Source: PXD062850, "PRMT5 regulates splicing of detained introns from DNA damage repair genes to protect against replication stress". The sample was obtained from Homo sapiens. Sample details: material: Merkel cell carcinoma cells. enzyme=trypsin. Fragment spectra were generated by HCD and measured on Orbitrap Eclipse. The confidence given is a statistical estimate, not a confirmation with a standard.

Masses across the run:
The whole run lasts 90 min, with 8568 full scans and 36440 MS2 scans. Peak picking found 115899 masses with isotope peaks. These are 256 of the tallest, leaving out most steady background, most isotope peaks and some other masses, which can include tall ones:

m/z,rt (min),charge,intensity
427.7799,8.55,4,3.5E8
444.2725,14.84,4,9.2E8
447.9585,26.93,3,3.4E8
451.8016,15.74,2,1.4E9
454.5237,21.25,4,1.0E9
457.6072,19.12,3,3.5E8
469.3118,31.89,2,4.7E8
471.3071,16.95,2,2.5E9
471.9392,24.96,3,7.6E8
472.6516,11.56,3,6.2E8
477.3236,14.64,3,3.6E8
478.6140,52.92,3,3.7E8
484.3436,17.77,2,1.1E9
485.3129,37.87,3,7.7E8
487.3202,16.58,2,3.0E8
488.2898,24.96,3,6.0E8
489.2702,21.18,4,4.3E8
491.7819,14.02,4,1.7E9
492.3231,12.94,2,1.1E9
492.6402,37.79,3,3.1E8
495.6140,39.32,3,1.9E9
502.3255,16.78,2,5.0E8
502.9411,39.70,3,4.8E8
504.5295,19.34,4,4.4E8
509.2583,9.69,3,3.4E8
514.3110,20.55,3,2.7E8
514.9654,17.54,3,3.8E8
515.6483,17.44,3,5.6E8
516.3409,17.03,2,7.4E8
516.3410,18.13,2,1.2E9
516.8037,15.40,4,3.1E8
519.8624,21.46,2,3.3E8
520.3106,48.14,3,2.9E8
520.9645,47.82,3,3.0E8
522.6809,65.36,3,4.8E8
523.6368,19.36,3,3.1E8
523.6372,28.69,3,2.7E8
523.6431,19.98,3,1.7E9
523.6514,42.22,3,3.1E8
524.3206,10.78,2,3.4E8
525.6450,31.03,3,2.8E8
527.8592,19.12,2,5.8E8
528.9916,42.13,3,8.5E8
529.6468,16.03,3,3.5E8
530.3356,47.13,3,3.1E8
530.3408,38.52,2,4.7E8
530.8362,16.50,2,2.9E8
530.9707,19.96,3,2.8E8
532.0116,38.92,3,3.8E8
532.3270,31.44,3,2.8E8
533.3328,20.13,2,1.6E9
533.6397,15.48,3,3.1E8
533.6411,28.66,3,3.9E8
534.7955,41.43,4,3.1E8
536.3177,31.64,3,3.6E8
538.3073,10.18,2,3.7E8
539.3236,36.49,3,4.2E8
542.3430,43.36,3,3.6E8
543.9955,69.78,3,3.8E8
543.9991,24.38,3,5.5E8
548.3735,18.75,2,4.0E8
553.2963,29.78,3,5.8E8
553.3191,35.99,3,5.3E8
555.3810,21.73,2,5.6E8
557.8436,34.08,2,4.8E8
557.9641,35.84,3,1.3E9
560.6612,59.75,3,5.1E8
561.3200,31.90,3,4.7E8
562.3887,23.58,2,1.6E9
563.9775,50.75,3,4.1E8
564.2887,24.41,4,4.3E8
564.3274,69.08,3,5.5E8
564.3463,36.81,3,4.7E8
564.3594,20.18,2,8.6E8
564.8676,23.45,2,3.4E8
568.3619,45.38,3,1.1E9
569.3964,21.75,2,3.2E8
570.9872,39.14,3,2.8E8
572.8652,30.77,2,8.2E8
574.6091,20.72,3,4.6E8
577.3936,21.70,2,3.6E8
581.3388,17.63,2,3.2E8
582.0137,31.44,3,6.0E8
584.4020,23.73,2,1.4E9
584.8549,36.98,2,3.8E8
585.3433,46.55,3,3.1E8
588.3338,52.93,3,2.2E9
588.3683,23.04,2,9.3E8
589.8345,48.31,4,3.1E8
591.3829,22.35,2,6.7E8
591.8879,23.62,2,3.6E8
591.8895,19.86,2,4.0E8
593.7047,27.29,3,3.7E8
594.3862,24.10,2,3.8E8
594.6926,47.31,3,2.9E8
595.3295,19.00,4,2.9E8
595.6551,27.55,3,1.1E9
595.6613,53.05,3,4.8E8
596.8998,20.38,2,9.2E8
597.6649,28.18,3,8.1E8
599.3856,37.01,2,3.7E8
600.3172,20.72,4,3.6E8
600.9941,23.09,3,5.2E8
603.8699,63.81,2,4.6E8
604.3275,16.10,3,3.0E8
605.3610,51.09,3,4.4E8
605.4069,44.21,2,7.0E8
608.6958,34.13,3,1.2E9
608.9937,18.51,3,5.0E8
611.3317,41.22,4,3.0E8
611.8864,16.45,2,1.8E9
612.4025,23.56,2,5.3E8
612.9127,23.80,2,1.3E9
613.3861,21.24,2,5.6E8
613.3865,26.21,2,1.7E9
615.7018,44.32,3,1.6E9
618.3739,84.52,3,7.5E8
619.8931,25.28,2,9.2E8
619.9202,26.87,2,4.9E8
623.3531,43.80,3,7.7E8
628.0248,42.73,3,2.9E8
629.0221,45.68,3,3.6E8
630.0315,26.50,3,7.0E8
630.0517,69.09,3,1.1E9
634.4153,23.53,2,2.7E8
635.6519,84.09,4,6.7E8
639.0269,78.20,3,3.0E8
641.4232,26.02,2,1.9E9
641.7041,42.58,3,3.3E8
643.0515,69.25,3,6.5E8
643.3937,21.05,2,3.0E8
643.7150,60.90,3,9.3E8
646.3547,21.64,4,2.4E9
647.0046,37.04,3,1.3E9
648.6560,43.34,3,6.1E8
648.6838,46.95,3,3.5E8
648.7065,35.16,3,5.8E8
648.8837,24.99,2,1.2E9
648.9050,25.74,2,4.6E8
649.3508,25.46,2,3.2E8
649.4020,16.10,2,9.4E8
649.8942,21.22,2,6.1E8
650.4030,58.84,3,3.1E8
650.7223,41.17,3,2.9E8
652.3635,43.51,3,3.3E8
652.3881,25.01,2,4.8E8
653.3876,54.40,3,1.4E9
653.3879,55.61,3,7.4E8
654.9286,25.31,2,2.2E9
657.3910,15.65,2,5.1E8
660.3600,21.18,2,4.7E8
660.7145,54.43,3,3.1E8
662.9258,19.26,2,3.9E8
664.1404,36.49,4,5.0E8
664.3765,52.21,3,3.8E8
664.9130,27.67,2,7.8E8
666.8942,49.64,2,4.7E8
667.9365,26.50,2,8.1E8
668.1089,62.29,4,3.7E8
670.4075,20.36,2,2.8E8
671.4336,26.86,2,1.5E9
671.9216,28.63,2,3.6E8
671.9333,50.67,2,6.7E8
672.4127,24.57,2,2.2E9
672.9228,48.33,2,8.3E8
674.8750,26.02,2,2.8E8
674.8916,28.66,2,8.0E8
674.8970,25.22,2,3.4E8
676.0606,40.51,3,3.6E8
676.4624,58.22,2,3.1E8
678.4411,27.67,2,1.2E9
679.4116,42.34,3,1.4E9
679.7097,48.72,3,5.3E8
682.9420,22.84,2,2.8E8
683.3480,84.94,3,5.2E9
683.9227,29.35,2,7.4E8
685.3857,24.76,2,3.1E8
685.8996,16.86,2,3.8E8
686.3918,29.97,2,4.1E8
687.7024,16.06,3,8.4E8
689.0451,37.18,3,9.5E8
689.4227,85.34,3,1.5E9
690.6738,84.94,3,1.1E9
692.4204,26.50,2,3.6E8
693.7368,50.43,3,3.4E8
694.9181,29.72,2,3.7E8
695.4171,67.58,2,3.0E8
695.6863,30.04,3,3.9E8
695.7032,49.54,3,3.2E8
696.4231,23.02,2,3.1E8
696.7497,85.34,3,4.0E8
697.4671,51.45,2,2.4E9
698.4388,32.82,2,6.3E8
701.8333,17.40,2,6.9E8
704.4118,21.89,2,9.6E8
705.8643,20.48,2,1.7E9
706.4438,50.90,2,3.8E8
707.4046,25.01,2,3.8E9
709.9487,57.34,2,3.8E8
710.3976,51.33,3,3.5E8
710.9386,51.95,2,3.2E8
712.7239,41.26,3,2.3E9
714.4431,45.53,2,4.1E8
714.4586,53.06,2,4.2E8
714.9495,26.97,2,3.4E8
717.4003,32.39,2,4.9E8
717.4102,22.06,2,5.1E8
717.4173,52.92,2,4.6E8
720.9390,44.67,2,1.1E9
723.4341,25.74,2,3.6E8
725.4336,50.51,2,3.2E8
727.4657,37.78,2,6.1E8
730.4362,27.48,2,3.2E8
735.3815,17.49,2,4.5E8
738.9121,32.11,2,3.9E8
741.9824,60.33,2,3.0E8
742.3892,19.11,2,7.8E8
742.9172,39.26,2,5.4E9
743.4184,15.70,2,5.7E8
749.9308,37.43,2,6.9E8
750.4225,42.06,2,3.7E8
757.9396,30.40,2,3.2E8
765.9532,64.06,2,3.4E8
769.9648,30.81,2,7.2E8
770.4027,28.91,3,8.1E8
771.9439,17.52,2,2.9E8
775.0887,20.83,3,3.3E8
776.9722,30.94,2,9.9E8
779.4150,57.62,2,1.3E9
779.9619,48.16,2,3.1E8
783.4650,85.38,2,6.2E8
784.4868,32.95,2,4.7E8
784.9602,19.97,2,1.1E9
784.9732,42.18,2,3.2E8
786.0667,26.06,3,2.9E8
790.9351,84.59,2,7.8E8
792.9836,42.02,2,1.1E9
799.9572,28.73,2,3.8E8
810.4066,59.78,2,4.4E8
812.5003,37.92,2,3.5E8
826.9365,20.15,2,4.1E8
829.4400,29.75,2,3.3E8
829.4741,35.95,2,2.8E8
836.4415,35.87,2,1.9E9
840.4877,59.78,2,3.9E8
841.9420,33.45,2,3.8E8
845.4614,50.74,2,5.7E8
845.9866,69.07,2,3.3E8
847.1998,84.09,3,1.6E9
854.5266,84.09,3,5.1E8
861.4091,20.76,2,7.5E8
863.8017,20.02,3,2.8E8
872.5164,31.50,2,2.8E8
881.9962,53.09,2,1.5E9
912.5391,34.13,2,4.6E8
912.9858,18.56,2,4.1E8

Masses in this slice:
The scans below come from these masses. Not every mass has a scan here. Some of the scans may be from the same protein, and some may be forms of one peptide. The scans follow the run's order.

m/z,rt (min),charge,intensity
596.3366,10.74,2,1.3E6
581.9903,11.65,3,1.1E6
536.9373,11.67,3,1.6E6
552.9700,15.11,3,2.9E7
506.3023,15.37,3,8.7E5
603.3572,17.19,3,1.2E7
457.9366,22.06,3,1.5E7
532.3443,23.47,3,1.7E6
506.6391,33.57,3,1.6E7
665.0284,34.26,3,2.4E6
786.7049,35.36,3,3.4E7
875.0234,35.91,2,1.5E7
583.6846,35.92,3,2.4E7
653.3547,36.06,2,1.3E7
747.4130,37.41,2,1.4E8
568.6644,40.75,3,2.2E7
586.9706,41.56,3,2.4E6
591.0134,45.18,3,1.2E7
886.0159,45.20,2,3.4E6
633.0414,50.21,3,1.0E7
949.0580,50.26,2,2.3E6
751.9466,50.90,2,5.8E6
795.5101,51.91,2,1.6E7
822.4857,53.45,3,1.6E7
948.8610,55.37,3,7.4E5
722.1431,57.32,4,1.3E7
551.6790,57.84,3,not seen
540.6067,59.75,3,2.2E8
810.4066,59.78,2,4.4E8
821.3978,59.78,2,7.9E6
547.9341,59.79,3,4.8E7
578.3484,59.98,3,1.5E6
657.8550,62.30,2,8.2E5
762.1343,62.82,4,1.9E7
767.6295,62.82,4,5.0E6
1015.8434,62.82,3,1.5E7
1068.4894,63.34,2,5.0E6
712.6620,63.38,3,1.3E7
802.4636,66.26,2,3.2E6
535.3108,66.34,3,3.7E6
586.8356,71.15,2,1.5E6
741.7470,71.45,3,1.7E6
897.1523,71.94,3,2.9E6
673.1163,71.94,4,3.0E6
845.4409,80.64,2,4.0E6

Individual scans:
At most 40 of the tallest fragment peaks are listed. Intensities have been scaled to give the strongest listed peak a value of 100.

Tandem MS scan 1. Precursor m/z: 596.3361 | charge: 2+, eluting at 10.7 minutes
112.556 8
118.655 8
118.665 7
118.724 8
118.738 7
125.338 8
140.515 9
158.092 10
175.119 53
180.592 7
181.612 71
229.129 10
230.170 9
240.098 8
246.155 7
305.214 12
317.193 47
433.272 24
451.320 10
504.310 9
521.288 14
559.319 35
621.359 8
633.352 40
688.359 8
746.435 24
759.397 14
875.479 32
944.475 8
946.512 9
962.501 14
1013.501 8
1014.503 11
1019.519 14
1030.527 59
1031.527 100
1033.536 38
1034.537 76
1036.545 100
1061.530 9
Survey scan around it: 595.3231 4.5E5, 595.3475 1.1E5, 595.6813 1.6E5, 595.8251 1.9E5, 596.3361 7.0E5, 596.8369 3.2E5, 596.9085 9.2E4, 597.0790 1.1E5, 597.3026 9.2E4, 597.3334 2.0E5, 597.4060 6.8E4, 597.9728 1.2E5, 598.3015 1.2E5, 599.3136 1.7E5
Peptide call: (+304.21)-QAELEAAR
Est. probability: 99%
Source protein: DnaJ homolog subfamily C member 2 (DNAJC2, Q99543) (or a close relative)
Assigned peaks: y1-NH3 158.092 | y1 175.119 | y2-NH3 229.129 | y2 246.155 | cleaved tag 305.214 | y3 317.193 | b1 433.272 | b2 504.310 | y5 559.319 | b3 633.352 | y6 688.359 | b4 746.435 | y7 759.397 | b5 875.479 | b6 946.512

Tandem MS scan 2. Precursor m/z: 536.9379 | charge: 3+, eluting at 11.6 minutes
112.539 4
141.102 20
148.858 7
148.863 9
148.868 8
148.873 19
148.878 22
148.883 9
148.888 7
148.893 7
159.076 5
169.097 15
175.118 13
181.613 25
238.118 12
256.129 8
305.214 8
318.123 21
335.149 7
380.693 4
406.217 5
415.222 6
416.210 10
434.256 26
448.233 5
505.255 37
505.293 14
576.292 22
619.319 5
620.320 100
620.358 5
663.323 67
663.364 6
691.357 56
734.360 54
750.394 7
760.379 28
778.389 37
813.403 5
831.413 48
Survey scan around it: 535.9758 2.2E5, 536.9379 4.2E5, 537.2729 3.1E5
Peptide call: (+304.21)-EADASPASAGIC(+57.02)R
Est. probability: 99%
Source protein: Nuclear pore complex protein Nup85 (NUP85, Q9BW27)
Assigned peaks: int. PA-CO 141.102 | int. AS 159.076 | int. PA 169.097 | y1 175.118 | int. ASP-H2O 238.118 | int. ASP 256.129 | cleaved tag 305.214 | y2-NH3 318.123 | y2 335.149 | y8 2+ 416.210 | b1 434.256 | y3 448.233 | y4 505.255 | b2 505.293 | y5 576.292 | b3 620.320 | y6 663.323 | a4 663.364 | b4 691.357 | y7 734.360 | a5 750.394 | b5-H2O 760.379 | b5 778.389 | y8-H2O 813.403 | y8 831.413

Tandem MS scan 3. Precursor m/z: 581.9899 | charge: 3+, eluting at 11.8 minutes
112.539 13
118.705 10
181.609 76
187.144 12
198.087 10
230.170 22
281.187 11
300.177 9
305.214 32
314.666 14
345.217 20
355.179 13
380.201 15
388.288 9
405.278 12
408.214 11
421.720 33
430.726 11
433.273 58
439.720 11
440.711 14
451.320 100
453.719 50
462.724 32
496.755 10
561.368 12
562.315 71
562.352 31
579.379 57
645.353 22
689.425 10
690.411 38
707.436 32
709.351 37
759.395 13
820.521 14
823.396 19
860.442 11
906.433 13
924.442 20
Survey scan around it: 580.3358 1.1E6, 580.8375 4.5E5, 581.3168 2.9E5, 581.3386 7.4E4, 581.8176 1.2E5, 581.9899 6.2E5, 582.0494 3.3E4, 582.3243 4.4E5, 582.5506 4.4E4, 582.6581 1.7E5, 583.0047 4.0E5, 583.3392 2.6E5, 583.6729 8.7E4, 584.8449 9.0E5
Peptide call: (+304.21)-QEM(+15.99)NTLQQK(+304.21)
Est. probability: 99%
Source protein: Structural maintenance of chromosomes protein 1A (SMC1A, Q14683)
Assigned peaks: cleaved tag 305.214 | a1 405.278 | b1 433.273 | y1 451.320 | y2-H2O 561.368 | b2 562.315 | y2-NH3 562.352 | y2 579.379 | b3-CH4SO 645.353 | y3-H2O 689.425 | y3-NH3 690.411 | y3 707.436 | b3 709.351 | b4-CH4SO 759.395 | y4 820.521 | b4 823.396 | b5-CH4SO 860.442 | b5-H2O 906.433 | b5 924.442

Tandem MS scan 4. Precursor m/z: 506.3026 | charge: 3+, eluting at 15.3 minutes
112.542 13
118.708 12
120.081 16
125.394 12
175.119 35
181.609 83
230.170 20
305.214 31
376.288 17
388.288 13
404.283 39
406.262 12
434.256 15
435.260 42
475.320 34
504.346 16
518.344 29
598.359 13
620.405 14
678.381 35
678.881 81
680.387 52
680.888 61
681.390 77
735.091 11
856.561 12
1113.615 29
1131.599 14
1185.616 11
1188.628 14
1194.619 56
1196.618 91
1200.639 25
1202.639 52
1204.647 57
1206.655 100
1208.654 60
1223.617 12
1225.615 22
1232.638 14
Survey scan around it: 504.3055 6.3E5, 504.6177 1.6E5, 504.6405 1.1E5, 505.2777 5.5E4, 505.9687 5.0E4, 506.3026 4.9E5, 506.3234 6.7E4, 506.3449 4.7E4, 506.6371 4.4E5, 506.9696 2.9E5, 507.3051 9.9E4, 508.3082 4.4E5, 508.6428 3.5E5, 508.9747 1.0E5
Peptide call: (+304.21)-VAAGK(+304.21)C(+57.02)FR
Est. probability: 99%
Source protein: Pre-mRNA-splicing factor ATP-dependent RNA helicase DHX16 (DHX16, O60231)
Assigned peaks: imm. F 120.081 | y1 175.119 | cleaved tag 305.214 | a1 376.288 | b1 404.283 | b2 475.320 | b5 2+ 518.344 | b6 2+ 598.359 | y7 1113.615

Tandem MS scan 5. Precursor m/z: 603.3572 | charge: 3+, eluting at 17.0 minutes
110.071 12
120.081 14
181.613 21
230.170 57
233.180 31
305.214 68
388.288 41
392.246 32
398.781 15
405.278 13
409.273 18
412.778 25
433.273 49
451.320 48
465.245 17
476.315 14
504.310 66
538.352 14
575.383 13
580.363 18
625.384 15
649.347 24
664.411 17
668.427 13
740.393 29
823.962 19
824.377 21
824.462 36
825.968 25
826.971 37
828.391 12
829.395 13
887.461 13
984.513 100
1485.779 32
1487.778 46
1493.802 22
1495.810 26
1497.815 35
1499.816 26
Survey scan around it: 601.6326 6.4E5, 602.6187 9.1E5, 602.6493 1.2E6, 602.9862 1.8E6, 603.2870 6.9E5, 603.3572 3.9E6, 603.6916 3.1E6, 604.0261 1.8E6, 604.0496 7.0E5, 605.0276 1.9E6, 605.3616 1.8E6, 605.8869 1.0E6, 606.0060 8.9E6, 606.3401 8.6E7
Peptide call: (+304.21)-SK(+304.21)PFC(+57.02)EK(+304.21)
Est. probability: 99%
Source protein: Proteasome assembly chaperone 2 (PSMG2, Q969U7)
Assigned peaks: imm. F 120.081 | cleaved tag 305.214 | b1 392.246 | b2 2+ 412.778 | y1 451.320 | y2 580.363 | y3 740.393 | y4 887.461 | y5 984.513

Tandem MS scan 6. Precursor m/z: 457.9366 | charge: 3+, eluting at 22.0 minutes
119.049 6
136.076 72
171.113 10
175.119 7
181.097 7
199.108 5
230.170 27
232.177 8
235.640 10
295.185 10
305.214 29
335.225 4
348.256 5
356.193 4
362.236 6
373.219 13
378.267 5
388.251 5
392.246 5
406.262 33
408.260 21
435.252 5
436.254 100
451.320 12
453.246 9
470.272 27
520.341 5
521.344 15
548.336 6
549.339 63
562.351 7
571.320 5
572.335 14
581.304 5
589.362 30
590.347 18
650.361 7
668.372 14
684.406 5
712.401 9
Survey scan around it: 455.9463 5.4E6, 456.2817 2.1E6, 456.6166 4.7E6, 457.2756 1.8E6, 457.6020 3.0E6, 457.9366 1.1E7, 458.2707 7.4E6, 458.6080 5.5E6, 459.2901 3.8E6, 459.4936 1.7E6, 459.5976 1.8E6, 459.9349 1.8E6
Peptide call: (+304.21)-TPSLPTPPTR picked at isotope +1
Est. probability: 99%
Source protein: Microtubule-associated protein tau (MAPT, P10636)
Assigned peaks: y1 175.119 | y4 2+ 235.640 | cleaved tag 305.214 | y3-NH3 356.193 | y3 373.219 | a1 378.267 | b1 406.262 | y4-NH3 453.246 | y4 470.272 | a3 562.351 | y5 571.320 | b3-H2O 572.335 | b3 590.347 | y6-H2O 650.361 | y6 668.372

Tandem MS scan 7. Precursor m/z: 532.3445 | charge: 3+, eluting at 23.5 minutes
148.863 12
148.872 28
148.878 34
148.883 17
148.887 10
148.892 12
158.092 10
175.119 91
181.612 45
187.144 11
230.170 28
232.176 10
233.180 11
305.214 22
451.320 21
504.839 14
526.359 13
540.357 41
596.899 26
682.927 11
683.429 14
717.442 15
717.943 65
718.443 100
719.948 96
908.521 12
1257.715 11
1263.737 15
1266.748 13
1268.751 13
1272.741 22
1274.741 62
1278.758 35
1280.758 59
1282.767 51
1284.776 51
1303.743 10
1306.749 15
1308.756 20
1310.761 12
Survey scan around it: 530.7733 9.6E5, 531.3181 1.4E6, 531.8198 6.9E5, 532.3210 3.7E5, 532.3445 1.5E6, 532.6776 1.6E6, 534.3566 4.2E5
Peptide call: (+304.21)-GLK(+304.21)TALVER
Est. probability: 99%
Source protein: Glycerol-3-phosphate dehydrogenase, mitochondrial (GPD2, P43304)
Assigned peaks: y1-NH3 158.092 | y1 175.119 | cleaved tag 305.214 | b4 2+ 504.839 | b5 2+ 540.357 | b6 2+ 596.899

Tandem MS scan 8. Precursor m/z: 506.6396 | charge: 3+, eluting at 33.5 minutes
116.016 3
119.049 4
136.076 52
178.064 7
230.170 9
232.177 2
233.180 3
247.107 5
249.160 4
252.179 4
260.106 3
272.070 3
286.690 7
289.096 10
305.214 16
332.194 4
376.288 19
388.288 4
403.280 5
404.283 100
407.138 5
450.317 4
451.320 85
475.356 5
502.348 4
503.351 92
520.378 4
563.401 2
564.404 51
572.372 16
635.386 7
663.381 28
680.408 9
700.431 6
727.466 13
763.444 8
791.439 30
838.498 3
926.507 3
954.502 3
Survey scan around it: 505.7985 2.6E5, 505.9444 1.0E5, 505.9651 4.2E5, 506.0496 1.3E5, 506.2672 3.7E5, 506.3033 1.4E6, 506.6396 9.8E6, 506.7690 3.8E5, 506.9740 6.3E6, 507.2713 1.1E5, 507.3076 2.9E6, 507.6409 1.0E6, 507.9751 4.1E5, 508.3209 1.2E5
Peptide call: (+304.21)-VVC(+57.02)QYLK(+304.21)
Est. probability: 99%
Source protein: Lysosomal Pro-X carboxypeptidase (PRCP, P42785)
Assigned peaks: imm. Y 136.076 | int. VC(+57.02) 260.106 | int. C(+57.02)Q 289.096 | cleaved tag 305.214 | a1 376.288 | b1 404.283 | y1 451.320 | a2 475.356 | b2 503.351 | y2 564.404 | a3 635.386 | b3 663.381 | y3 727.466 | a4 763.444 | b4 791.439 | y4-NH3 838.498 | a5 926.507 | b5 954.502

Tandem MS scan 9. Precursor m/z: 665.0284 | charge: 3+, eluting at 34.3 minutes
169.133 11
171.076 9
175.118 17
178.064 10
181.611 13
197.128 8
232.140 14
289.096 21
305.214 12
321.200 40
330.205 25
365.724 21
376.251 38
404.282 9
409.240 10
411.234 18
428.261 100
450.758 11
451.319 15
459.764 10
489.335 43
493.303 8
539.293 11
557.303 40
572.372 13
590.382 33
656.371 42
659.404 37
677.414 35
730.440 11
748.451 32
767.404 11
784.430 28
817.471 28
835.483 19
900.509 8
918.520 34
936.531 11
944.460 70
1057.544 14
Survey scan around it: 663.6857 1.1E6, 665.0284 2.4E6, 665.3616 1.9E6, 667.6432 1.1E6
Peptide call: (+304.21)-ALTSASTLC(+57.02)QVEPVGR
Est. probability: 99%
Source protein: DnaJ homolog subfamily C member 2 (DNAJC2, Q99543)
Assigned peaks: int. PV-CO 169.133 | y1 175.118 | int. PV 197.128 | y2 232.140 | int. C(+57.02)Q 289.096 | cleaved tag 305.214 | b1 376.251 | y4-NH3 411.234 | y4 428.261 | b2 489.335 | y5-H2O 539.293 | y5 557.303 | b3-H2O 572.372 | b3 590.382 | y6 656.371 | b4-H2O 659.404 | b4 677.414 | b5-H2O 730.440 | b5 748.451 | y7-NH3 767.404 | y7 784.430 | b6-H2O 817.471 | b6 835.483 | b7-H2O 918.520 | b7 936.531 | y8 944.460 | y9 1057.544

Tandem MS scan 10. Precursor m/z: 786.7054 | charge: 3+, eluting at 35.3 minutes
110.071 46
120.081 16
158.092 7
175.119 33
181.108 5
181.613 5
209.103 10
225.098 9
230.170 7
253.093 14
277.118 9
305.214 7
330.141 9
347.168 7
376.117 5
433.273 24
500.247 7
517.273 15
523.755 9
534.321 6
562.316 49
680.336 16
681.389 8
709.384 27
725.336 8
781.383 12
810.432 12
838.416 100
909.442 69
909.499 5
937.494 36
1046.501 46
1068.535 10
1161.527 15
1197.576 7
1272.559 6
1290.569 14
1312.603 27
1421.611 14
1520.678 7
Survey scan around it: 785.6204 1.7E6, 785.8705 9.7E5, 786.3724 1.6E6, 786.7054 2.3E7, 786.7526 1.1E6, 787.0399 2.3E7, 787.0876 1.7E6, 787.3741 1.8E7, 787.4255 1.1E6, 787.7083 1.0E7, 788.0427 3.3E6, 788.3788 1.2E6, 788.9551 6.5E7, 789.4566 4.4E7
Peptide call: (+304.21)-QEFEVMEDHAGTYGLGDR
Est. probability: 99%
Source protein: Microtubule-associated protein tau (MAPT, P10636)
Assigned peaks: imm. H 110.071 | imm. F 120.081 | y1-NH3 158.092 | y1 175.119 | int. HA-CO 181.108 | int. HA 209.103 | int. DH-CO 225.098 | int. DH 253.093 | int. EF 277.118 | cleaved tag 305.214 | y3-NH3 330.141 | y3 347.168 | int. MED 376.117 | b1 433.273 | y5-NH3 500.247 | y5 517.273 | y10 2+ 523.755 | a2 534.321 | b2 562.316 | y6 680.336 | a3 681.389 | b3 709.384 | b9 2+ 725.336 | y7 781.383 | y9 909.442 | a5 909.499 | b5 937.494 | y10 1046.501 | b6 1068.535 | y11 1161.527 | b7 1197.576 | y12-H2O 1272.559 | y12 1290.569 | b8 1312.603 | y13 1421.611

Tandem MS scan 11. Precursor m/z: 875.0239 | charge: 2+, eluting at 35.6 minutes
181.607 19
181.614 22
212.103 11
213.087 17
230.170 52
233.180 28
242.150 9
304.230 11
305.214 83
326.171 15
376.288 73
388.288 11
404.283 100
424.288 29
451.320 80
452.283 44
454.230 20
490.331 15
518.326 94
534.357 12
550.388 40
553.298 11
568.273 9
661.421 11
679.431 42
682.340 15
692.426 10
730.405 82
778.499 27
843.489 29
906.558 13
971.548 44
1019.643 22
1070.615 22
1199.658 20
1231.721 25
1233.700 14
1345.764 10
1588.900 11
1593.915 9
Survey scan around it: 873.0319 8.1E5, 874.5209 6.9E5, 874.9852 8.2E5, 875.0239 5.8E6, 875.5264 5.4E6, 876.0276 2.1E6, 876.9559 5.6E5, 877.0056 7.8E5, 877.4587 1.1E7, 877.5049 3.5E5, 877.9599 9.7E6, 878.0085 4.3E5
Peptide call: (+304.21)-VNPDLQVEVK(+304.21)
Est. probability: 99%
Source protein: Zinc finger RNA-binding protein (ZFR, Q96KR1)
Assigned peaks: int. NP 212.103 | int. PD 213.087 | int. LQ 242.150 | cleaved tag 305.214 | int. PDL 326.171 | a1 376.288 | b1 404.283 | y1 451.320 | int. PDLQ 454.230 | a2 490.331 | b2 518.326 | y2 550.388 | int. PDLQV 553.298 | y3-H2O 661.421 | y3 679.431 | int. PDLQVE 682.340 | b4 730.405 | y4 778.499 | b5 843.489 | y5 906.558 | b6 971.548 | y6 1019.643 | b7 1070.615 | b8 1199.658 | y8 1231.721 | y9 1345.764

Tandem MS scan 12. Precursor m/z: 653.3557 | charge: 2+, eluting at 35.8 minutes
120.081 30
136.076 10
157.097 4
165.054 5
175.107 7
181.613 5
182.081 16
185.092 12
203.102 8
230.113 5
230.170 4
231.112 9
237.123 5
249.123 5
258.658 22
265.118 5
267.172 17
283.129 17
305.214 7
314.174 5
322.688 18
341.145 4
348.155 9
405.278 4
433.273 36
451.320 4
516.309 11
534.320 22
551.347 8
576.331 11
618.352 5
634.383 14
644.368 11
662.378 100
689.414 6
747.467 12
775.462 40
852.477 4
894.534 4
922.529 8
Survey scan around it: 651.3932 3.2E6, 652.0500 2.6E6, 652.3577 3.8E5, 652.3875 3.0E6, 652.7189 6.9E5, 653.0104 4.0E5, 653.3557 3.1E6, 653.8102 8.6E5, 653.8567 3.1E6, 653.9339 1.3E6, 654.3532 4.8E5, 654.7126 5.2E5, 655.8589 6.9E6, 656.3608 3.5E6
Peptide call: (+304.21)-QTQIFTTY
Est. probability: 99%
Source protein: Heat shock 70 kDa protein 1A (HSPA1A, P0DMV8) (or a close relative)
Assigned peaks: imm. F 120.081 | imm. Y 136.076 | int. TT-CO 175.107 | y1 182.081 | int. TT-H2O 185.092 | int. TT 203.102 | int. TQ 230.113 | int. FT-H2O 231.112 | int. FT 249.123 | y2-H2O 265.118 | y2 283.129 | cleaved tag 305.214 | a1 405.278 | b1 433.273 | b2-H2O 516.309 | b2 534.320 | a3 634.383 | b3-H2O 644.368 | b3 662.378 | a4 747.467 | b4 775.462 | a5 894.534 | b5 922.529

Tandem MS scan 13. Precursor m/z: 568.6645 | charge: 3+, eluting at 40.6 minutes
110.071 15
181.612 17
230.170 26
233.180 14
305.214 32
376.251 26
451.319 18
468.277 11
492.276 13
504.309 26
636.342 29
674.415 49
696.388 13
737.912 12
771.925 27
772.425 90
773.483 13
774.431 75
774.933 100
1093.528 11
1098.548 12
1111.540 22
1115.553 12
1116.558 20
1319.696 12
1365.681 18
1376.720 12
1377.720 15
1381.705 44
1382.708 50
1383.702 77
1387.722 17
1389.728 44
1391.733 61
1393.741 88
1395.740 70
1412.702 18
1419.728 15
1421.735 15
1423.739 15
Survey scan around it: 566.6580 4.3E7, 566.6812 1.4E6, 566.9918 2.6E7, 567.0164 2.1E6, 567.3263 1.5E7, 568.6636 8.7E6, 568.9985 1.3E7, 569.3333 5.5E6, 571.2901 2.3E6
Peptide call: unidentified

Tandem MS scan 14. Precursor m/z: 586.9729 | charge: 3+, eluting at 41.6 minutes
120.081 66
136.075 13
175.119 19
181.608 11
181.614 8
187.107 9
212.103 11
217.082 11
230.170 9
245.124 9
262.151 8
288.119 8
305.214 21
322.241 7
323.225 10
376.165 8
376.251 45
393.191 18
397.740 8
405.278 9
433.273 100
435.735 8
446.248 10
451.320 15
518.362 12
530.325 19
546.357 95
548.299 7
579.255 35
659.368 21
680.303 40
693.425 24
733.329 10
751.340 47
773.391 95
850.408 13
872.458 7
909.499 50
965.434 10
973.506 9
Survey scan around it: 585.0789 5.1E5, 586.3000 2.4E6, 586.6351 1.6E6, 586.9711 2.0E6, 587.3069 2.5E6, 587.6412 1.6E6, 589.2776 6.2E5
Peptide call: (+304.21)-QLFTDVATGEMSR
Est. probability: 99%
Source protein: Tetratricopeptide repeat protein 27 (TTC27, Q6P3X3)
Assigned peaks: imm. F 120.081 | y1 175.119 | int. TD 217.082 | y2-NH3 245.124 | y2 262.151 | int. TGE 288.119 | cleaved tag 305.214 | y3-NH3 376.165 | y3 393.191 | a1 405.278 | b1 433.273 | a2 518.362 | b2 546.357 | y5 579.255 | y6 680.303 | b3 693.425 | y7-H2O 733.329 | y7 751.340 | y8 850.408 | b5 909.499 | y9 965.434

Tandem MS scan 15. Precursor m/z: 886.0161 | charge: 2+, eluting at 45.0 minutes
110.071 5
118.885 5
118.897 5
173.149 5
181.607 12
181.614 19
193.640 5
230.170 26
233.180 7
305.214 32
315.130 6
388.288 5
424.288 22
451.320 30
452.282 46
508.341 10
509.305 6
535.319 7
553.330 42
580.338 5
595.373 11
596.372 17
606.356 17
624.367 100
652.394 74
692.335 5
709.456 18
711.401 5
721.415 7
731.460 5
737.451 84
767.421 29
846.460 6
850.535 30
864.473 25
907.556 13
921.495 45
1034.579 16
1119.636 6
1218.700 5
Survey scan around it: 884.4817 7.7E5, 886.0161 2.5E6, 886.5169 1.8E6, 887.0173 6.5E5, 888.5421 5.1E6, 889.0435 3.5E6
Peptide call: (+304.21)-FTAIIGPN(+0.98)GSGK(+304.21)
Est. probability: 99%
Source protein: Structural maintenance of chromosomes protein 1A (SMC1A, Q14683)
Assigned peaks: cleaved tag 305.214 | a1 424.288 | y1 451.320 | b1 452.282 | y2 508.341 | b2-H2O 535.319 | b2 553.330 | y3 595.373 | a3 596.372 | b3-H2O 606.356 | b3 624.367 | y4 652.394 | a4 709.456 | b4 737.451 | y5 767.421 | y6-H2O 846.460 | b5 850.535 | y6 864.473 | b6 907.556 | y7 921.495 | y8 1034.579 | b8 1119.636 | y10 1218.700

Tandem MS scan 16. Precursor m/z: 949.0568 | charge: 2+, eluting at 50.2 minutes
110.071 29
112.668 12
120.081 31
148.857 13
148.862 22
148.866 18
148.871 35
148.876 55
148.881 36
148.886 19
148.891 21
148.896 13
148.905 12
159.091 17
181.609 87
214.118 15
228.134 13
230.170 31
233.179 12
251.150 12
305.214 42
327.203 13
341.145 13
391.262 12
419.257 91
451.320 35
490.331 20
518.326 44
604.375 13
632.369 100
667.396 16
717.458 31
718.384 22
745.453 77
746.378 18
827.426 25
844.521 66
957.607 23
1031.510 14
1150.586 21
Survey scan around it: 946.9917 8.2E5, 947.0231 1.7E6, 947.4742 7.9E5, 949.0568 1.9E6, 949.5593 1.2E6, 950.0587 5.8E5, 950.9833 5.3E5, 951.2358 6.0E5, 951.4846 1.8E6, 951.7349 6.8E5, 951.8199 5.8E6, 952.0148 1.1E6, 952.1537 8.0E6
Peptide call: (+304.21)-NVNLVLLC(+57.02)SEK(+304.21)
Est. probability: 99%
Source protein: Zinc finger RNA-binding protein (ZFR, Q96KR1)
Assigned peaks: int. VN 214.118 | int. NL 228.134 | cleaved tag 305.214 | int. VNL 327.203 | a1 391.262 | b1 419.257 | y1 451.320 | a2 490.331 | b2 518.326 | a3 604.375 | b3 632.369 | y3 667.396 | a4 717.458 | b4 745.453 | y4 827.426 | b5 844.521 | b6 957.607

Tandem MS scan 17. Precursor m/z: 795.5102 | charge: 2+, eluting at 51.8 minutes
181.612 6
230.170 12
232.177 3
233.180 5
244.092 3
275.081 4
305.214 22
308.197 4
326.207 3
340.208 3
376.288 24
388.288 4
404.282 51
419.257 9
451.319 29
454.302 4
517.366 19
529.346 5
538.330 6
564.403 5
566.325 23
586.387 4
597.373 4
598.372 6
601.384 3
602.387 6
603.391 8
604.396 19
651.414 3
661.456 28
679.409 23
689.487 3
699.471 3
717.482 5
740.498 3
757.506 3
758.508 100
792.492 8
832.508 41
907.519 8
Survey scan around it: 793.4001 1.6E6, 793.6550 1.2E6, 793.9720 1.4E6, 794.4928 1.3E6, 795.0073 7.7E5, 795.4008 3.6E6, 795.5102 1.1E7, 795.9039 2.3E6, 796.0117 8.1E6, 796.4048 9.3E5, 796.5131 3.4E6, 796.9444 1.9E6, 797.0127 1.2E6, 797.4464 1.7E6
Peptide call: (+304.21)-VISLDPPIK(+304.21)
Est. probability: 99%
Source protein: FACT complex subunit SSRP1 (SSRP1, Q08945)
Assigned peaks: cleaved tag 305.214 | int. PPI 308.197 | a1 376.288 | b1 404.282 | y1 451.319 | b2 517.366 | y2 564.403 | b3-H2O 586.387 | b3 604.396 | y3 661.456 | a4 689.487 | b4-H2O 699.471 | b4 717.482 | y4-H2O 740.498 | y4 758.508 | b5 832.508

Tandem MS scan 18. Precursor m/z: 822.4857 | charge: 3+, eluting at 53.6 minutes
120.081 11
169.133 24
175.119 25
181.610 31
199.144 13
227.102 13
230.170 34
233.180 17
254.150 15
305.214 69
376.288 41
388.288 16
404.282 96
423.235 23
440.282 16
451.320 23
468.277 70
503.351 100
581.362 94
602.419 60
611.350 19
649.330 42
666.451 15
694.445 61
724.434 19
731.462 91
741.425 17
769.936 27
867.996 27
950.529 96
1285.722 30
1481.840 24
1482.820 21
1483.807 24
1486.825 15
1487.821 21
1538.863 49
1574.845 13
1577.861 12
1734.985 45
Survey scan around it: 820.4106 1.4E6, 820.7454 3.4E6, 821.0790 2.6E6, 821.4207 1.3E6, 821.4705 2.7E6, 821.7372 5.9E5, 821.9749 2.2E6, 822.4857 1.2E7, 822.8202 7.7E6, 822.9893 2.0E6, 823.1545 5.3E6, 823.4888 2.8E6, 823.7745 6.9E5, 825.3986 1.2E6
Peptide call: (+304.21)-VVVEPVGPVGFK(+304.21)PETFR
Est. probability: 99%
Source protein: Large ribosomal subunit protein mL37 (MRPL37, Q9BZE1)
Assigned peaks: imm. F 120.081 | y1 175.119 | int. VV 199.144 | int. EP 227.102 | int. PVG 254.150 | cleaved tag 305.214 | a1 376.288 | b1 404.282 | y3 423.235 | b2 503.351 | b3 602.419 | y5 649.330 | b4 731.462 | y10 2+ 741.425 | y11 2+ 769.936 | y13 2+ 867.996 | y8 1285.722 | y10 1481.840 | y11 1538.863 | y13 1734.985

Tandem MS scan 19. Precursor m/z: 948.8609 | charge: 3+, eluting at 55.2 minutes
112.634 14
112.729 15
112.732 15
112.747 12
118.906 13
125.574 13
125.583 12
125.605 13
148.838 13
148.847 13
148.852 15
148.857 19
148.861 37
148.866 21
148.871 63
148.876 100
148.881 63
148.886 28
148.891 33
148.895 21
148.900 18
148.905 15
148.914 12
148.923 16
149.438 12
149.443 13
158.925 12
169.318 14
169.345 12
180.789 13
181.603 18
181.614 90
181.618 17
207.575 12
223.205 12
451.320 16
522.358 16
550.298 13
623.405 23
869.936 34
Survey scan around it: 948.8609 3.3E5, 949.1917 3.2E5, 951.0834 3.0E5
Peptide call: (+304.21)-EK(+304.21)PDSDDDLDIASLVTAK(+304.21)
Est. probability: 60%
Source protein: Leucine zipper protein 1 (LUZP1, Q86V48), if the peptide is right
Assigned peaks: y1 451.320 | y2 522.358 | y3 623.405 | b10 2+ 869.936

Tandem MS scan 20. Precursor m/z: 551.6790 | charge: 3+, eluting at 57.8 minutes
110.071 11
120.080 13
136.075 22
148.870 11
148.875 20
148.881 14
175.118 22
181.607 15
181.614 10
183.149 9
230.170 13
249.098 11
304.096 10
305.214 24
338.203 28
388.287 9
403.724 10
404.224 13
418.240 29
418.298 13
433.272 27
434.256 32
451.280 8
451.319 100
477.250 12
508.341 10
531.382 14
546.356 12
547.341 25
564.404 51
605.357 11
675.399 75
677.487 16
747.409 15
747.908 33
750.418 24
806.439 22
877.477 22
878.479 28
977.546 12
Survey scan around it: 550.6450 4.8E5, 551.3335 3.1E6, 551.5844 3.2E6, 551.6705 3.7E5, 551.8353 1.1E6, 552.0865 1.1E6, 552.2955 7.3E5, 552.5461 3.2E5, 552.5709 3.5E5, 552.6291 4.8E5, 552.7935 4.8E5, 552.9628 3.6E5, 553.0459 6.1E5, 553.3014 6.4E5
Peptide call: (+304.21)-EIQMAVLLK(+304.21)
Est. probability: 99%
Source protein: Proteasome assembly chaperone 2 (PSMG2, Q969U7)
Assigned peaks: cleaved tag 305.214 | b1 434.256 | y1 451.319 | b2 547.341 | y2 564.404 | b3 675.399 | y3 677.487 | b4 806.439 | b5 877.477

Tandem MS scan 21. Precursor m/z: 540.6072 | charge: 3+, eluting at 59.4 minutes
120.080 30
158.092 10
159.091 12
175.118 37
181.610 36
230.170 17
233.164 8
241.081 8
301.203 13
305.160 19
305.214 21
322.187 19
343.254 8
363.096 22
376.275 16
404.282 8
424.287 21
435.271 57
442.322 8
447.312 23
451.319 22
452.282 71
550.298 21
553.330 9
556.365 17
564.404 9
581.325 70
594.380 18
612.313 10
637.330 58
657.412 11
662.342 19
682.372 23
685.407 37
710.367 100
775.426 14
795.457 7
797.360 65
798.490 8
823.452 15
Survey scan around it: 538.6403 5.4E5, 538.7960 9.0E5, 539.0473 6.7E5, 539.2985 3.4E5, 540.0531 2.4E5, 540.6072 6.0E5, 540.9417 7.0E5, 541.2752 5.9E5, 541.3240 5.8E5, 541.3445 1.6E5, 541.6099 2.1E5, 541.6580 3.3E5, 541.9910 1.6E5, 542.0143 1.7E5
Peptide call: (+304.21)-FEELC(+57.02)SDLFR
Est. probability: 99%
Source protein: Heat shock 70 kDa protein 1A (HSPA1A, P0DMV8) (or a close relative)
Assigned peaks: imm. F 120.080 | y1-NH3 158.092 | y1 175.118 | y2-NH3 305.160 | cleaved tag 305.214 | y2 322.187 | int. C(+57.02)SD 363.096 | a1 424.287 | y3 435.271 | b1 452.282 | y4 550.298 | a2 553.330 | b2 581.325 | y5 637.330 | a3 682.372 | b3 710.367 | a4 795.457 | y6 797.360 | b4 823.452

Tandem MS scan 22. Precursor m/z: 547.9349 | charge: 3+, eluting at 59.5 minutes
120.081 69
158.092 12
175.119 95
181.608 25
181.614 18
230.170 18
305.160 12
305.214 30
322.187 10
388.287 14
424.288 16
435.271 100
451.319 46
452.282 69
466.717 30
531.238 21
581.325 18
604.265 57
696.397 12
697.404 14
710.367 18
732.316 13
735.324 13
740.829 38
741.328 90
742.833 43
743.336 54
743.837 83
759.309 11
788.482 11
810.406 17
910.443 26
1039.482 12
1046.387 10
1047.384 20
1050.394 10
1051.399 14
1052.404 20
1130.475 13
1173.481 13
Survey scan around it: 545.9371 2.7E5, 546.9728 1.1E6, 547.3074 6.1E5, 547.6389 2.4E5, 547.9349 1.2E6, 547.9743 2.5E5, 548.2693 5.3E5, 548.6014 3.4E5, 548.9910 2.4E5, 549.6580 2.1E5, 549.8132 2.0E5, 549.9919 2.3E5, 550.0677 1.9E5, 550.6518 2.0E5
Relative to scan 21, the neutral mass is about 21.98 Da heavier. Shared peaks include scan 21's b1, b2, b3, y1, y2 and y3.
Peptide call: (+304.21)-FEELC(+57.02)SDLFR with a sodium ion in place of a proton (+21.982 Da); the site is not settled
Est. probability: 90%
Source protein: Heat shock 70 kDa protein 1A (HSPA1A, P0DMV8) (or a close relative)
Assigned peaks: imm. F 120.081 | y1-NH3 158.092 | y1 175.119 | y2-NH3 305.160 | cleaved tag 305.214 | y2 322.187 | a1 424.288 | y3 435.271 | b1 452.282 | y7 2+ 466.717 | y8 2+ 531.238 | b2 581.325 | b3 710.367 | y9-NH3 1173.481

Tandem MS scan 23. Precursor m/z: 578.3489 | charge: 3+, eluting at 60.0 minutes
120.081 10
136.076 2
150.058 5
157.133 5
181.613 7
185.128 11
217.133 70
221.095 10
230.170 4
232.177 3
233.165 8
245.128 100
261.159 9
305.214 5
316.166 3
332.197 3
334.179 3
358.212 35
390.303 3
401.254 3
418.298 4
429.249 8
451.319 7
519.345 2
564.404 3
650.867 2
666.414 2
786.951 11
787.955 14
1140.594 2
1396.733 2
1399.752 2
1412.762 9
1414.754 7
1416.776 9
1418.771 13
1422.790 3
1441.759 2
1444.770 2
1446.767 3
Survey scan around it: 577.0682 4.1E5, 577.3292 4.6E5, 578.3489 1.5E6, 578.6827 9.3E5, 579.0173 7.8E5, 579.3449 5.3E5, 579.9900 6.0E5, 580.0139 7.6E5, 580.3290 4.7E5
Peptide call: unknown

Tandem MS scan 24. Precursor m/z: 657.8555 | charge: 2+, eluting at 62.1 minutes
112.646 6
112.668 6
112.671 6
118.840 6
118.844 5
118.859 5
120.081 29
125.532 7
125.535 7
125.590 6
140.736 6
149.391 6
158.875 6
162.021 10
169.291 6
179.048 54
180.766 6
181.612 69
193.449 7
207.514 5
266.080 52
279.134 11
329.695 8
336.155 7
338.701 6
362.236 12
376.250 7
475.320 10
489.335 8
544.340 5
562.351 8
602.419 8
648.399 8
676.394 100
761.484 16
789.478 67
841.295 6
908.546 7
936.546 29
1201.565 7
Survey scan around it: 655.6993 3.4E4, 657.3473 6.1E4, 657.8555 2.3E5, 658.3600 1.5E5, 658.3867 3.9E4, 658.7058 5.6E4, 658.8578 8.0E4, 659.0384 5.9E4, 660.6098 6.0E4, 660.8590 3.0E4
Peptide call: (+304.21)-GLSNLFLSC(+57.02)
Est. probability: 99%
Source protein: Protein phosphatase methylesterase 1 (PPME1, Q9Y570)
Assigned peaks: imm. F 120.081 | y1 179.048 | y2 266.080 | b1 362.236 | b2 475.320 | b3-H2O 544.340 | b3 562.351 | a4 648.399 | b4 676.394 | a5 761.484 | b5 789.478 | a6 908.546 | b6 936.546

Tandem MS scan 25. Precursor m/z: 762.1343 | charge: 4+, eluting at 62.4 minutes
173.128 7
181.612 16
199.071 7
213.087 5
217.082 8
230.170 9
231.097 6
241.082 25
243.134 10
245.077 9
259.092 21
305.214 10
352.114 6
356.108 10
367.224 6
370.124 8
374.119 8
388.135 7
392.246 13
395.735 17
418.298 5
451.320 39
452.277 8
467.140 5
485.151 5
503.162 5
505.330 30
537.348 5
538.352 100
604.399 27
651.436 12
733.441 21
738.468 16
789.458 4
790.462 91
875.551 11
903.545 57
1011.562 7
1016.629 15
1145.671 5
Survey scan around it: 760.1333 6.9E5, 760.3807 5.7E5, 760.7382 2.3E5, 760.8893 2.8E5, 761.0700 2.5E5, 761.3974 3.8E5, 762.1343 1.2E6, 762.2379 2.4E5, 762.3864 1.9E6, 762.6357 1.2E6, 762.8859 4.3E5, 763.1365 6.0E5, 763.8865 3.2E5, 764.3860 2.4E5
Peptide call: (+304.21)-SIVEGIIEEEEEDEEGSESISK(+304.21)
Est. probability: 99%
Source protein: Protein phosphatase methylesterase 1 (PPME1, Q9Y570)
Assigned peaks: int. SE-H2O 199.071 | int. SE 217.082 | int. EE-CO 231.097 | int. EE-H2O 241.082 | int. IE 243.134 | int. ED 245.077 | int. EE 259.092 | cleaved tag 305.214 | int. EED-H2O 356.108 | int. EEE-H2O 370.124 | int. EED 374.119 | int. EEE 388.135 | b1 392.246 | y1 451.320 | int. EEED 503.162 | b2 505.330 | y2 538.352 | b3 604.399 | y3 651.436 | b4 733.441 | y4 738.468 | b5 790.462 | a6 875.551 | b6 903.545 | y7 1011.562 | b7 1016.629 | b8 1145.671

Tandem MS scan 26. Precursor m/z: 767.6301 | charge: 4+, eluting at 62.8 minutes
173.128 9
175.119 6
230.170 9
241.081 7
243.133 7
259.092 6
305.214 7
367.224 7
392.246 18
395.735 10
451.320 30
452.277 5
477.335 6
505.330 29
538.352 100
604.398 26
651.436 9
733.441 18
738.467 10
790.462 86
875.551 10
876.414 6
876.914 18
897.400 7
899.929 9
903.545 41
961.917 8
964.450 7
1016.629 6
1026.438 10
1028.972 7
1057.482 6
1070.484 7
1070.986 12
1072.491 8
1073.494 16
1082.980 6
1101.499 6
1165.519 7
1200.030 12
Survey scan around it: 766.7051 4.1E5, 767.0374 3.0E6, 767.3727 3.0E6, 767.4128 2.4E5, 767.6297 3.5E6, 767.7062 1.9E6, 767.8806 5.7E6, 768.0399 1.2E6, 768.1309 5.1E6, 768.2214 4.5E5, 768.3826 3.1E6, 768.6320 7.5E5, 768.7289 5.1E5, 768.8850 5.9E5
Compared with scan 25, the neutral mass is about 21.98 Da heavier. Shared peaks include that scan's b4, b5, b6, b7, y1, y2, y3 and y4.
Peptide call: (+304.21)-SIVEGIIEEEEEDEEGSESISK(+304.21) plus a sodium ion in place of a proton (+21.982 Da), site not determined
Est. probability: 90%
Source protein: Protein phosphatase methylesterase 1 (PPME1, Q9Y570)
Assigned peaks: int. EE-H2O 241.081 | int. IE 243.133 | int. EE 259.092 | cleaved tag 305.214 | b1 392.246 | y1 451.320 | a2 477.335 | b2 505.330 | y2 538.352 | b3 604.398 | y3 651.436 | b4 733.441 | y4 738.467 | b5 790.462 | a6 875.551 | y13 2+ 897.400 | b6 903.545 | y14 2+ 961.917 | b7 1016.629 | y15 2+ 1026.438 | y16 2+ 1082.980

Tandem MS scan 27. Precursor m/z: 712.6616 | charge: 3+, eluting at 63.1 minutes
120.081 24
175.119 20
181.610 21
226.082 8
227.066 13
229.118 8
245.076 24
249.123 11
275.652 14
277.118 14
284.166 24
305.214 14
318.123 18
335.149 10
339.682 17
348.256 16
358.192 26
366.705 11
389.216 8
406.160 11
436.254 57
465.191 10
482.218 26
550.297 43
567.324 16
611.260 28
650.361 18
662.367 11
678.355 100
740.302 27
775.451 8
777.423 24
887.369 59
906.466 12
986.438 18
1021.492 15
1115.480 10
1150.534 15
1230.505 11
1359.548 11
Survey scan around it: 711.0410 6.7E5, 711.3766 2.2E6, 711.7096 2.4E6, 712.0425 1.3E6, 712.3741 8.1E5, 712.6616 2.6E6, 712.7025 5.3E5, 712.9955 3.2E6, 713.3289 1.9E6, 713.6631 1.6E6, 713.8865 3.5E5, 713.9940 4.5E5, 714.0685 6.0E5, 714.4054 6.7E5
Peptide call: (+304.21)-MNQVEDEVFEEFC(+57.02)R
Est. probability: 99%
Source protein: Structural maintenance of chromosomes protein 1A (SMC1A, Q14683)
Assigned peaks: imm. F 120.081 | y1 175.119 | int. ED-H2O 227.066 | int. VE 229.118 | int. ED 245.076 | int. FE-CO 249.123 | int. FE 277.118 | cleaved tag 305.214 | y2-NH3 318.123 | y2 335.149 | int. FEE 406.160 | b1 436.254 | y3-NH3 465.191 | y3 482.218 | b2 550.297 | y4 611.260 | a3 650.361 | b3 678.355 | y5 740.302 | b4 777.423 | y6 887.369 | b5 906.466 | y7 986.438 | b6 1021.492 | y8 1115.480 | b7 1150.534 | y9 1230.505 | y10 1359.548

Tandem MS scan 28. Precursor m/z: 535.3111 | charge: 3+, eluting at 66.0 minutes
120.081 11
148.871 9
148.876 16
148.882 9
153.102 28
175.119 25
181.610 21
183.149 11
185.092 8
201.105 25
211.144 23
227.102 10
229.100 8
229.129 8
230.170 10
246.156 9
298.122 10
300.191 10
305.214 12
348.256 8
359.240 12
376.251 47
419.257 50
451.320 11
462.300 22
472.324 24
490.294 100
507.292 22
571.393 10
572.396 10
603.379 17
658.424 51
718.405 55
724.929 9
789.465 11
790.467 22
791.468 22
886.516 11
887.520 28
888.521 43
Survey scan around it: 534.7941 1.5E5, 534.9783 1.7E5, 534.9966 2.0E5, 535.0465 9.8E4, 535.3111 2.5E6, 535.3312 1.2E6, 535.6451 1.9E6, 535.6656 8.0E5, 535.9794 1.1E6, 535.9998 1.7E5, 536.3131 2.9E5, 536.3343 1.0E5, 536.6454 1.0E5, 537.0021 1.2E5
Peptide call: (+304.21)-NALDPMSVLLAR
Est. probability: 99%
Source protein: Lysosomal Pro-X carboxypeptidase (PRCP, P42785)
Assigned peaks: y1 175.119 | int. PM-CO 201.105 | int. PM 229.100 | y2-NH3 229.129 | y2 246.156 | int. SVL 300.191 | cleaved tag 305.214 | y3 359.240 | b1 419.257 | a2 462.300 | y4 472.324 | b2 490.294 | y5 571.393 | b3 603.379 | y6 658.424 | b4 718.405 | y7 789.465 | y8 886.516

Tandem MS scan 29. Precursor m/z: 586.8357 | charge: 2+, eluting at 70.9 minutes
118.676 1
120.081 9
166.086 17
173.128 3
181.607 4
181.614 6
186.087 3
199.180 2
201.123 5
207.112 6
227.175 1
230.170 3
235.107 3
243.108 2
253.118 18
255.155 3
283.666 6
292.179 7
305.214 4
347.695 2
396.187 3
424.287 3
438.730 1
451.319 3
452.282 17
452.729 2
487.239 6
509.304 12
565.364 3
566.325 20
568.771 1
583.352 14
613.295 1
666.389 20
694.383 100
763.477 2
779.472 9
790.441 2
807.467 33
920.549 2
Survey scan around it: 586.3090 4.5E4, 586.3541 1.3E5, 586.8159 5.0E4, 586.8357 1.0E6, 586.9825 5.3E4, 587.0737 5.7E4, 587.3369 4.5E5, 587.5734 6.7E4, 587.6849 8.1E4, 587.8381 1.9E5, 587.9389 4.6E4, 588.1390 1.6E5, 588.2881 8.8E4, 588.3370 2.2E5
Peptide call: (+304.21)-FGGQLLSF
Est. probability: 99%
Source protein: FACT complex subunit SSRP1 (SSRP1, Q08945)
Assigned peaks: imm. F 120.081 | y1 166.086 | int. LS-CO 173.128 | int. GQ 186.087 | int. LL-CO 199.180 | int. LS 201.123 | int. LL 227.175 | y2-H2O 235.107 | int. GGQ 243.108 | y2 253.118 | cleaved tag 305.214 | a1 424.287 | b1 452.282 | b2 509.304 | b3 566.325 | a4 666.389 | b4 694.383 | a5 779.472 | b5-NH3 790.441 | b5 807.467 | b6 920.549

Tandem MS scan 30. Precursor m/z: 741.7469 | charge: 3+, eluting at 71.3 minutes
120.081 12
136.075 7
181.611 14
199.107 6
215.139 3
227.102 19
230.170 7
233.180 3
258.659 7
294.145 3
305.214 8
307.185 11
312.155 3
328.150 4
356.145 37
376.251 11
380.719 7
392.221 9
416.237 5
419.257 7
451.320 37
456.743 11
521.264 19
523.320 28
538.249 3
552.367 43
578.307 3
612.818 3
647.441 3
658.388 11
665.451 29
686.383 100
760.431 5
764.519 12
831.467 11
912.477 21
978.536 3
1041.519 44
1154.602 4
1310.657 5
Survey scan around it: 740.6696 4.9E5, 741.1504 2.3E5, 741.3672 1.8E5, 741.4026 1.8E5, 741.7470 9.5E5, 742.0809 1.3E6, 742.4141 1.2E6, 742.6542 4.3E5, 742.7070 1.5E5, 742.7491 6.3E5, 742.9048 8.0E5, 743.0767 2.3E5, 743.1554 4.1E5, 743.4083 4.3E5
Peptide call: (+304.21)-AFYPEEISSMVLTK(+304.21)
Est. probability: 99%
Source protein: Heat shock 70 kDa protein 1A (HSPA1A, P0DMV8) (or a close relative)
Assigned peaks: imm. F 120.081 | imm. Y 136.075 | int. PE-CO 199.107 | int. LT 215.139 | int. PE 227.102 | cleaved tag 305.214 | int. PEE 356.145 | b1 376.251 | y1 451.320 | b2 523.320 | y2 552.367 | y3-H2O 647.441 | a3 658.388 | y3 665.451 | b3 686.383 | y4 764.519 | b5 912.477 | b6 1041.519 | b7 1154.602 | b9-H2O 1310.657

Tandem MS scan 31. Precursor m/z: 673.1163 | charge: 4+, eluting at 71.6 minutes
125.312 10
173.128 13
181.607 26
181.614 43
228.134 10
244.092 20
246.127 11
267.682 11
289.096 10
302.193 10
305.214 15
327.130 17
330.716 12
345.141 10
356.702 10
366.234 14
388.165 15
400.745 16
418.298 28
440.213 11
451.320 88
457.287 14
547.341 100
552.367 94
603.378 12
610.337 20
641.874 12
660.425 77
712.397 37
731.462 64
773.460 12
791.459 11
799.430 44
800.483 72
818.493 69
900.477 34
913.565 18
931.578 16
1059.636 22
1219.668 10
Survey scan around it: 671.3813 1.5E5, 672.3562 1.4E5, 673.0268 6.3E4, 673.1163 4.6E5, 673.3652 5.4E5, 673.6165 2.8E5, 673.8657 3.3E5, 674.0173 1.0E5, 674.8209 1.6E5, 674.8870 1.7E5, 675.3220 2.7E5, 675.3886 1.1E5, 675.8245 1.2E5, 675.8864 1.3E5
Peptide call: (+304.21)-LELASLQC(+57.02)LNETLTSC(+57.02)TK(+304.21)
Est. probability: 99%
Source protein: DnaJ homolog subfamily C member 2 (DNAJC2, Q99543)
Assigned peaks: int. LN 228.134 | int. NE 244.092 | y2-H2O 2+ 267.682 | int. QC(+57.02) 289.096 | cleaved tag 305.214 | int. NET-H2O 327.130 | int. NET 345.141 | y3 2+ 356.702 | int. C(+57.02)LN 388.165 | b1 418.298 | y1 451.320 | b2 547.341 | y2 552.367 | b3 660.425 | y3 712.397 | b4 731.462 | y4 799.430 | b5-H2O 800.483 | b5 818.493 | y5 900.477 | b6-H2O 913.565 | b6 931.578 | b7 1059.636 | b8 1219.668

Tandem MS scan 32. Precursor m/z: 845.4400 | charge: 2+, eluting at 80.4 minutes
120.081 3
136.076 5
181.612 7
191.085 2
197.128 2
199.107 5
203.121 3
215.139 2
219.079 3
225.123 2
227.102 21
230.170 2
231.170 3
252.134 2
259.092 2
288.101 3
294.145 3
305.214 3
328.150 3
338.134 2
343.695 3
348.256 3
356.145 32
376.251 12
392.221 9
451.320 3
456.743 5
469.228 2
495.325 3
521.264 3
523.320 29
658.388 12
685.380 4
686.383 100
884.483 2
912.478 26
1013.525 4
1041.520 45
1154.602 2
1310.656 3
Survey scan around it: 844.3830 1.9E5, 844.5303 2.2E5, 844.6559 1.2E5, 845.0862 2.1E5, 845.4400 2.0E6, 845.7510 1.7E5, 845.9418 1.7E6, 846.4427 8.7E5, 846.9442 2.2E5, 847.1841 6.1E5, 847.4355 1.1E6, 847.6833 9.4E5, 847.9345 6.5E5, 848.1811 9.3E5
Relative to scan 30, the neutral mass is about 533.35 Da lighter. Shared peaks include that scan's b1, b2, b3, b5, b6 and b7. Moved by the same mass: scan 30's y4 to 231.170 (y2 here).
Peptide call: (+304.21)-AFYPEEISSMVL
Est. probability: 99%
Source protein: Heat shock 70 kDa protein 1A (HSPA1A, P0DMV8) (or a close relative)
Assigned peaks: imm. F 120.081 | imm. Y 136.076 | int. SM-CO 191.085 | int. PE-CO 199.107 | int. SM 219.079 | int. PE 227.102 | y2 231.170 | int. EE 259.092 | cleaved tag 305.214 | int. PEE-H2O 338.134 | a1 348.256 | int. PEE 356.145 | b1 376.251 | int. PEEI 469.228 | a2 495.325 | b2 523.320 | a3 658.388 | b3 686.383 | a5 884.483 | b5 912.478 | a6 1013.525 | b6 1041.520 | b7 1154.602 | b9-H2O 1310.656

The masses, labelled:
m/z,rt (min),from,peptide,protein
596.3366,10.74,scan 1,(+304.21)-QAELEAAR,DNAJC2 (or a close relative)
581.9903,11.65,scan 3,(+304.21)-QEM(+15.99)NTLQQK(+304.21),SMC1A
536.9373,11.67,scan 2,(+304.21)-EADASPASAGIC(+57.02)R,NUP85
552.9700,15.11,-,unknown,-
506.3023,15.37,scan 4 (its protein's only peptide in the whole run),(+304.21)-VAAGK(+304.21)C(+57.02)FR,DHX16 (rests on one peptide)
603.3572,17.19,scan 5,(+304.21)-SK(+304.21)PFC(+57.02)EK(+304.21),PSMG2
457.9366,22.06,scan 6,(+304.21)-TPSLPTPPTR picked at isotope +1,MAPT
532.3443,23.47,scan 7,(+304.21)-GLK(+304.21)TALVER,GPD2
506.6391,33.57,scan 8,(+304.21)-VVC(+57.02)QYLK(+304.21),PRCP
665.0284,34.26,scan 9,(+304.21)-ALTSASTLC(+57.02)QVEPVGR,DNAJC2
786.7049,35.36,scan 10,(+304.21)-QEFEVMEDHAGTYGLGDR,MAPT
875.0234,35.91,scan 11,(+304.21)-VNPDLQVEVK(+304.21),ZFR
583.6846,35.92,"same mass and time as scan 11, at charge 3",(+304.21)-VNPDLQVEVK(+304.21),ZFR
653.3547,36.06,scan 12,(+304.21)-QTQIFTTY,HSPA1A (or a close relative)
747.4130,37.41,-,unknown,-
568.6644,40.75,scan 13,unknown,-
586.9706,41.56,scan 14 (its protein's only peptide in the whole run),(+304.21)-QLFTDVATGEMSR,TTC27 (rests on one peptide)
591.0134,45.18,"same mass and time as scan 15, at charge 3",(+304.21)-FTAIIGPN(+0.98)GSGK(+304.21),SMC1A
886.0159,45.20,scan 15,(+304.21)-FTAIIGPN(+0.98)GSGK(+304.21),SMC1A
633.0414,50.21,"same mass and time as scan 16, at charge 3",(+304.21)-NVNLVLLC(+57.02)SEK(+304.21),ZFR
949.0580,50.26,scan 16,(+304.21)-NVNLVLLC(+57.02)SEK(+304.21),ZFR
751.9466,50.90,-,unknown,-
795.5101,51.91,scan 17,(+304.21)-VISLDPPIK(+304.21),SSRP1
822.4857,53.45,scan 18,(+304.21)-VVVEPVGPVGFK(+304.21)PETFR,MRPL37
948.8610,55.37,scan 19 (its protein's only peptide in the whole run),(+304.21)-EK(+304.21)PDSDDDLDIASLVTAK(+304.21) (uncertain),"LUZP1, if the peptide is right (rests on one peptide)"
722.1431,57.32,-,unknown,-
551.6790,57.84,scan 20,(+304.21)-EIQMAVLLK(+304.21),PSMG2
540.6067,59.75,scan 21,(+304.21)-FEELC(+57.02)SDLFR,HSPA1A (or a close relative)
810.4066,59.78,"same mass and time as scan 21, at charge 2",(+304.21)-FEELC(+57.02)SDLFR,HSPA1A (or a close relative)
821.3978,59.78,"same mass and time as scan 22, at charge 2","(+304.21)-FEELC(+57.02)SDLFR and a sodium ion in place of a proton (+21.982 Da), position not fixed by the fragments",HSPA1A (or a close relative)
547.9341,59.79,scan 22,(+304.21)-FEELC(+57.02)SDLFR with a sodium ion in place of a proton (+21.982 Da); the site is not settled,HSPA1A (or a close relative)
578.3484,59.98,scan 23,unknown,-
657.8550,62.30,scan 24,(+304.21)-GLSNLFLSC(+57.02),PPME1
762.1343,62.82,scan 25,(+304.21)-SIVEGIIEEEEEDEEGSESISK(+304.21),PPME1
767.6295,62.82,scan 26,"(+304.21)-SIVEGIIEEEEEDEEGSESISK(+304.21) and a sodium ion in place of a proton (+21.982 Da), position not fixed by the fragments",PPME1
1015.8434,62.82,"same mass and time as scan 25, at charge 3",(+304.21)-SIVEGIIEEEEEDEEGSESISK(+304.21),PPME1
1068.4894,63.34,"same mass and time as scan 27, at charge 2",(+304.21)-MNQVEDEVFEEFC(+57.02)R,SMC1A
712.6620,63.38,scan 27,(+304.21)-MNQVEDEVFEEFC(+57.02)R,SMC1A
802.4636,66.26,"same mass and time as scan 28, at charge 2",(+304.21)-NALDPMSVLLAR,PRCP
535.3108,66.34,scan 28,(+304.21)-NALDPMSVLLAR,PRCP
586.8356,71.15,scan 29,(+304.21)-FGGQLLSF,SSRP1
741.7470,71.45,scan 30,(+304.21)-AFYPEEISSMVLTK(+304.21),HSPA1A (or a close relative)
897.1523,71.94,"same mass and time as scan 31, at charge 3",(+304.21)-LELASLQC(+57.02)LNETLTSC(+57.02)TK(+304.21),DNAJC2
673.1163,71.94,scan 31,(+304.21)-LELASLQC(+57.02)LNETLTSC(+57.02)TK(+304.21),DNAJC2
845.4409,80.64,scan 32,(+304.21)-AFYPEEISSMVL,HSPA1A (or a close relative)

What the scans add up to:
- Scans 1, 9 and 31: 3 peptides of DnaJ homolog subfamily C member 2 (DNAJC2, Q99543). These scans cover residues 18-33, 314-321 and 387-404 of its 621 residues. 1 of the peptides could also come from a close relative.
- Scans 3, 15 and 27: 3 peptides of Structural maintenance of chromosomes protein 1A (SMC1A, Q14683). These scans cover residues 27-38, 769-782 and 1001-1009 of its 1233 residues.
- Scans 5 and 20: 2 peptides of Proteasome assembly chaperone 2 (PSMG2, Q969U7). These scans cover residues 99-105 and 198-206 of its 264 residues.
- Scans 6 and 10: 2 peptides of Microtubule-associated protein tau (MAPT, P10636). These scans cover residues 6-23 and 529-538 of its 758 residues.
- Scans 8 and 28: 2 peptides of Lysosomal Pro-X carboxypeptidase (PRCP, P42785). These scans cover residues 308-314 and 463-474 of its 496 residues.
- Scans 11 and 16: 2 peptides of Zinc finger RNA-binding protein (ZFR, Q96KR1). These scans cover residues 614-623 and 805-815 of its 1074 residues.
- Scans 12, 21, 22, 30 and 32: 4 peptides of Heat shock 70 kDa protein 1A (HSPA1A, P0DMV8). These scans cover residues 113-126, 302-311 and 424-431 of its 641 residues. Each could also come from a close relative.
- Scans 17 and 29: 2 peptides of FACT complex subunit SSRP1 (SSRP1, Q08945). These scans cover residues 114-121 and 256-264 of its 709 residues.
- Scans 24, 25 and 26: 2 peptides of Protein phosphatase methylesterase 1 (PPME1, Q9Y570). These scans cover residues 249-270 and 304-312 of its 386 residues.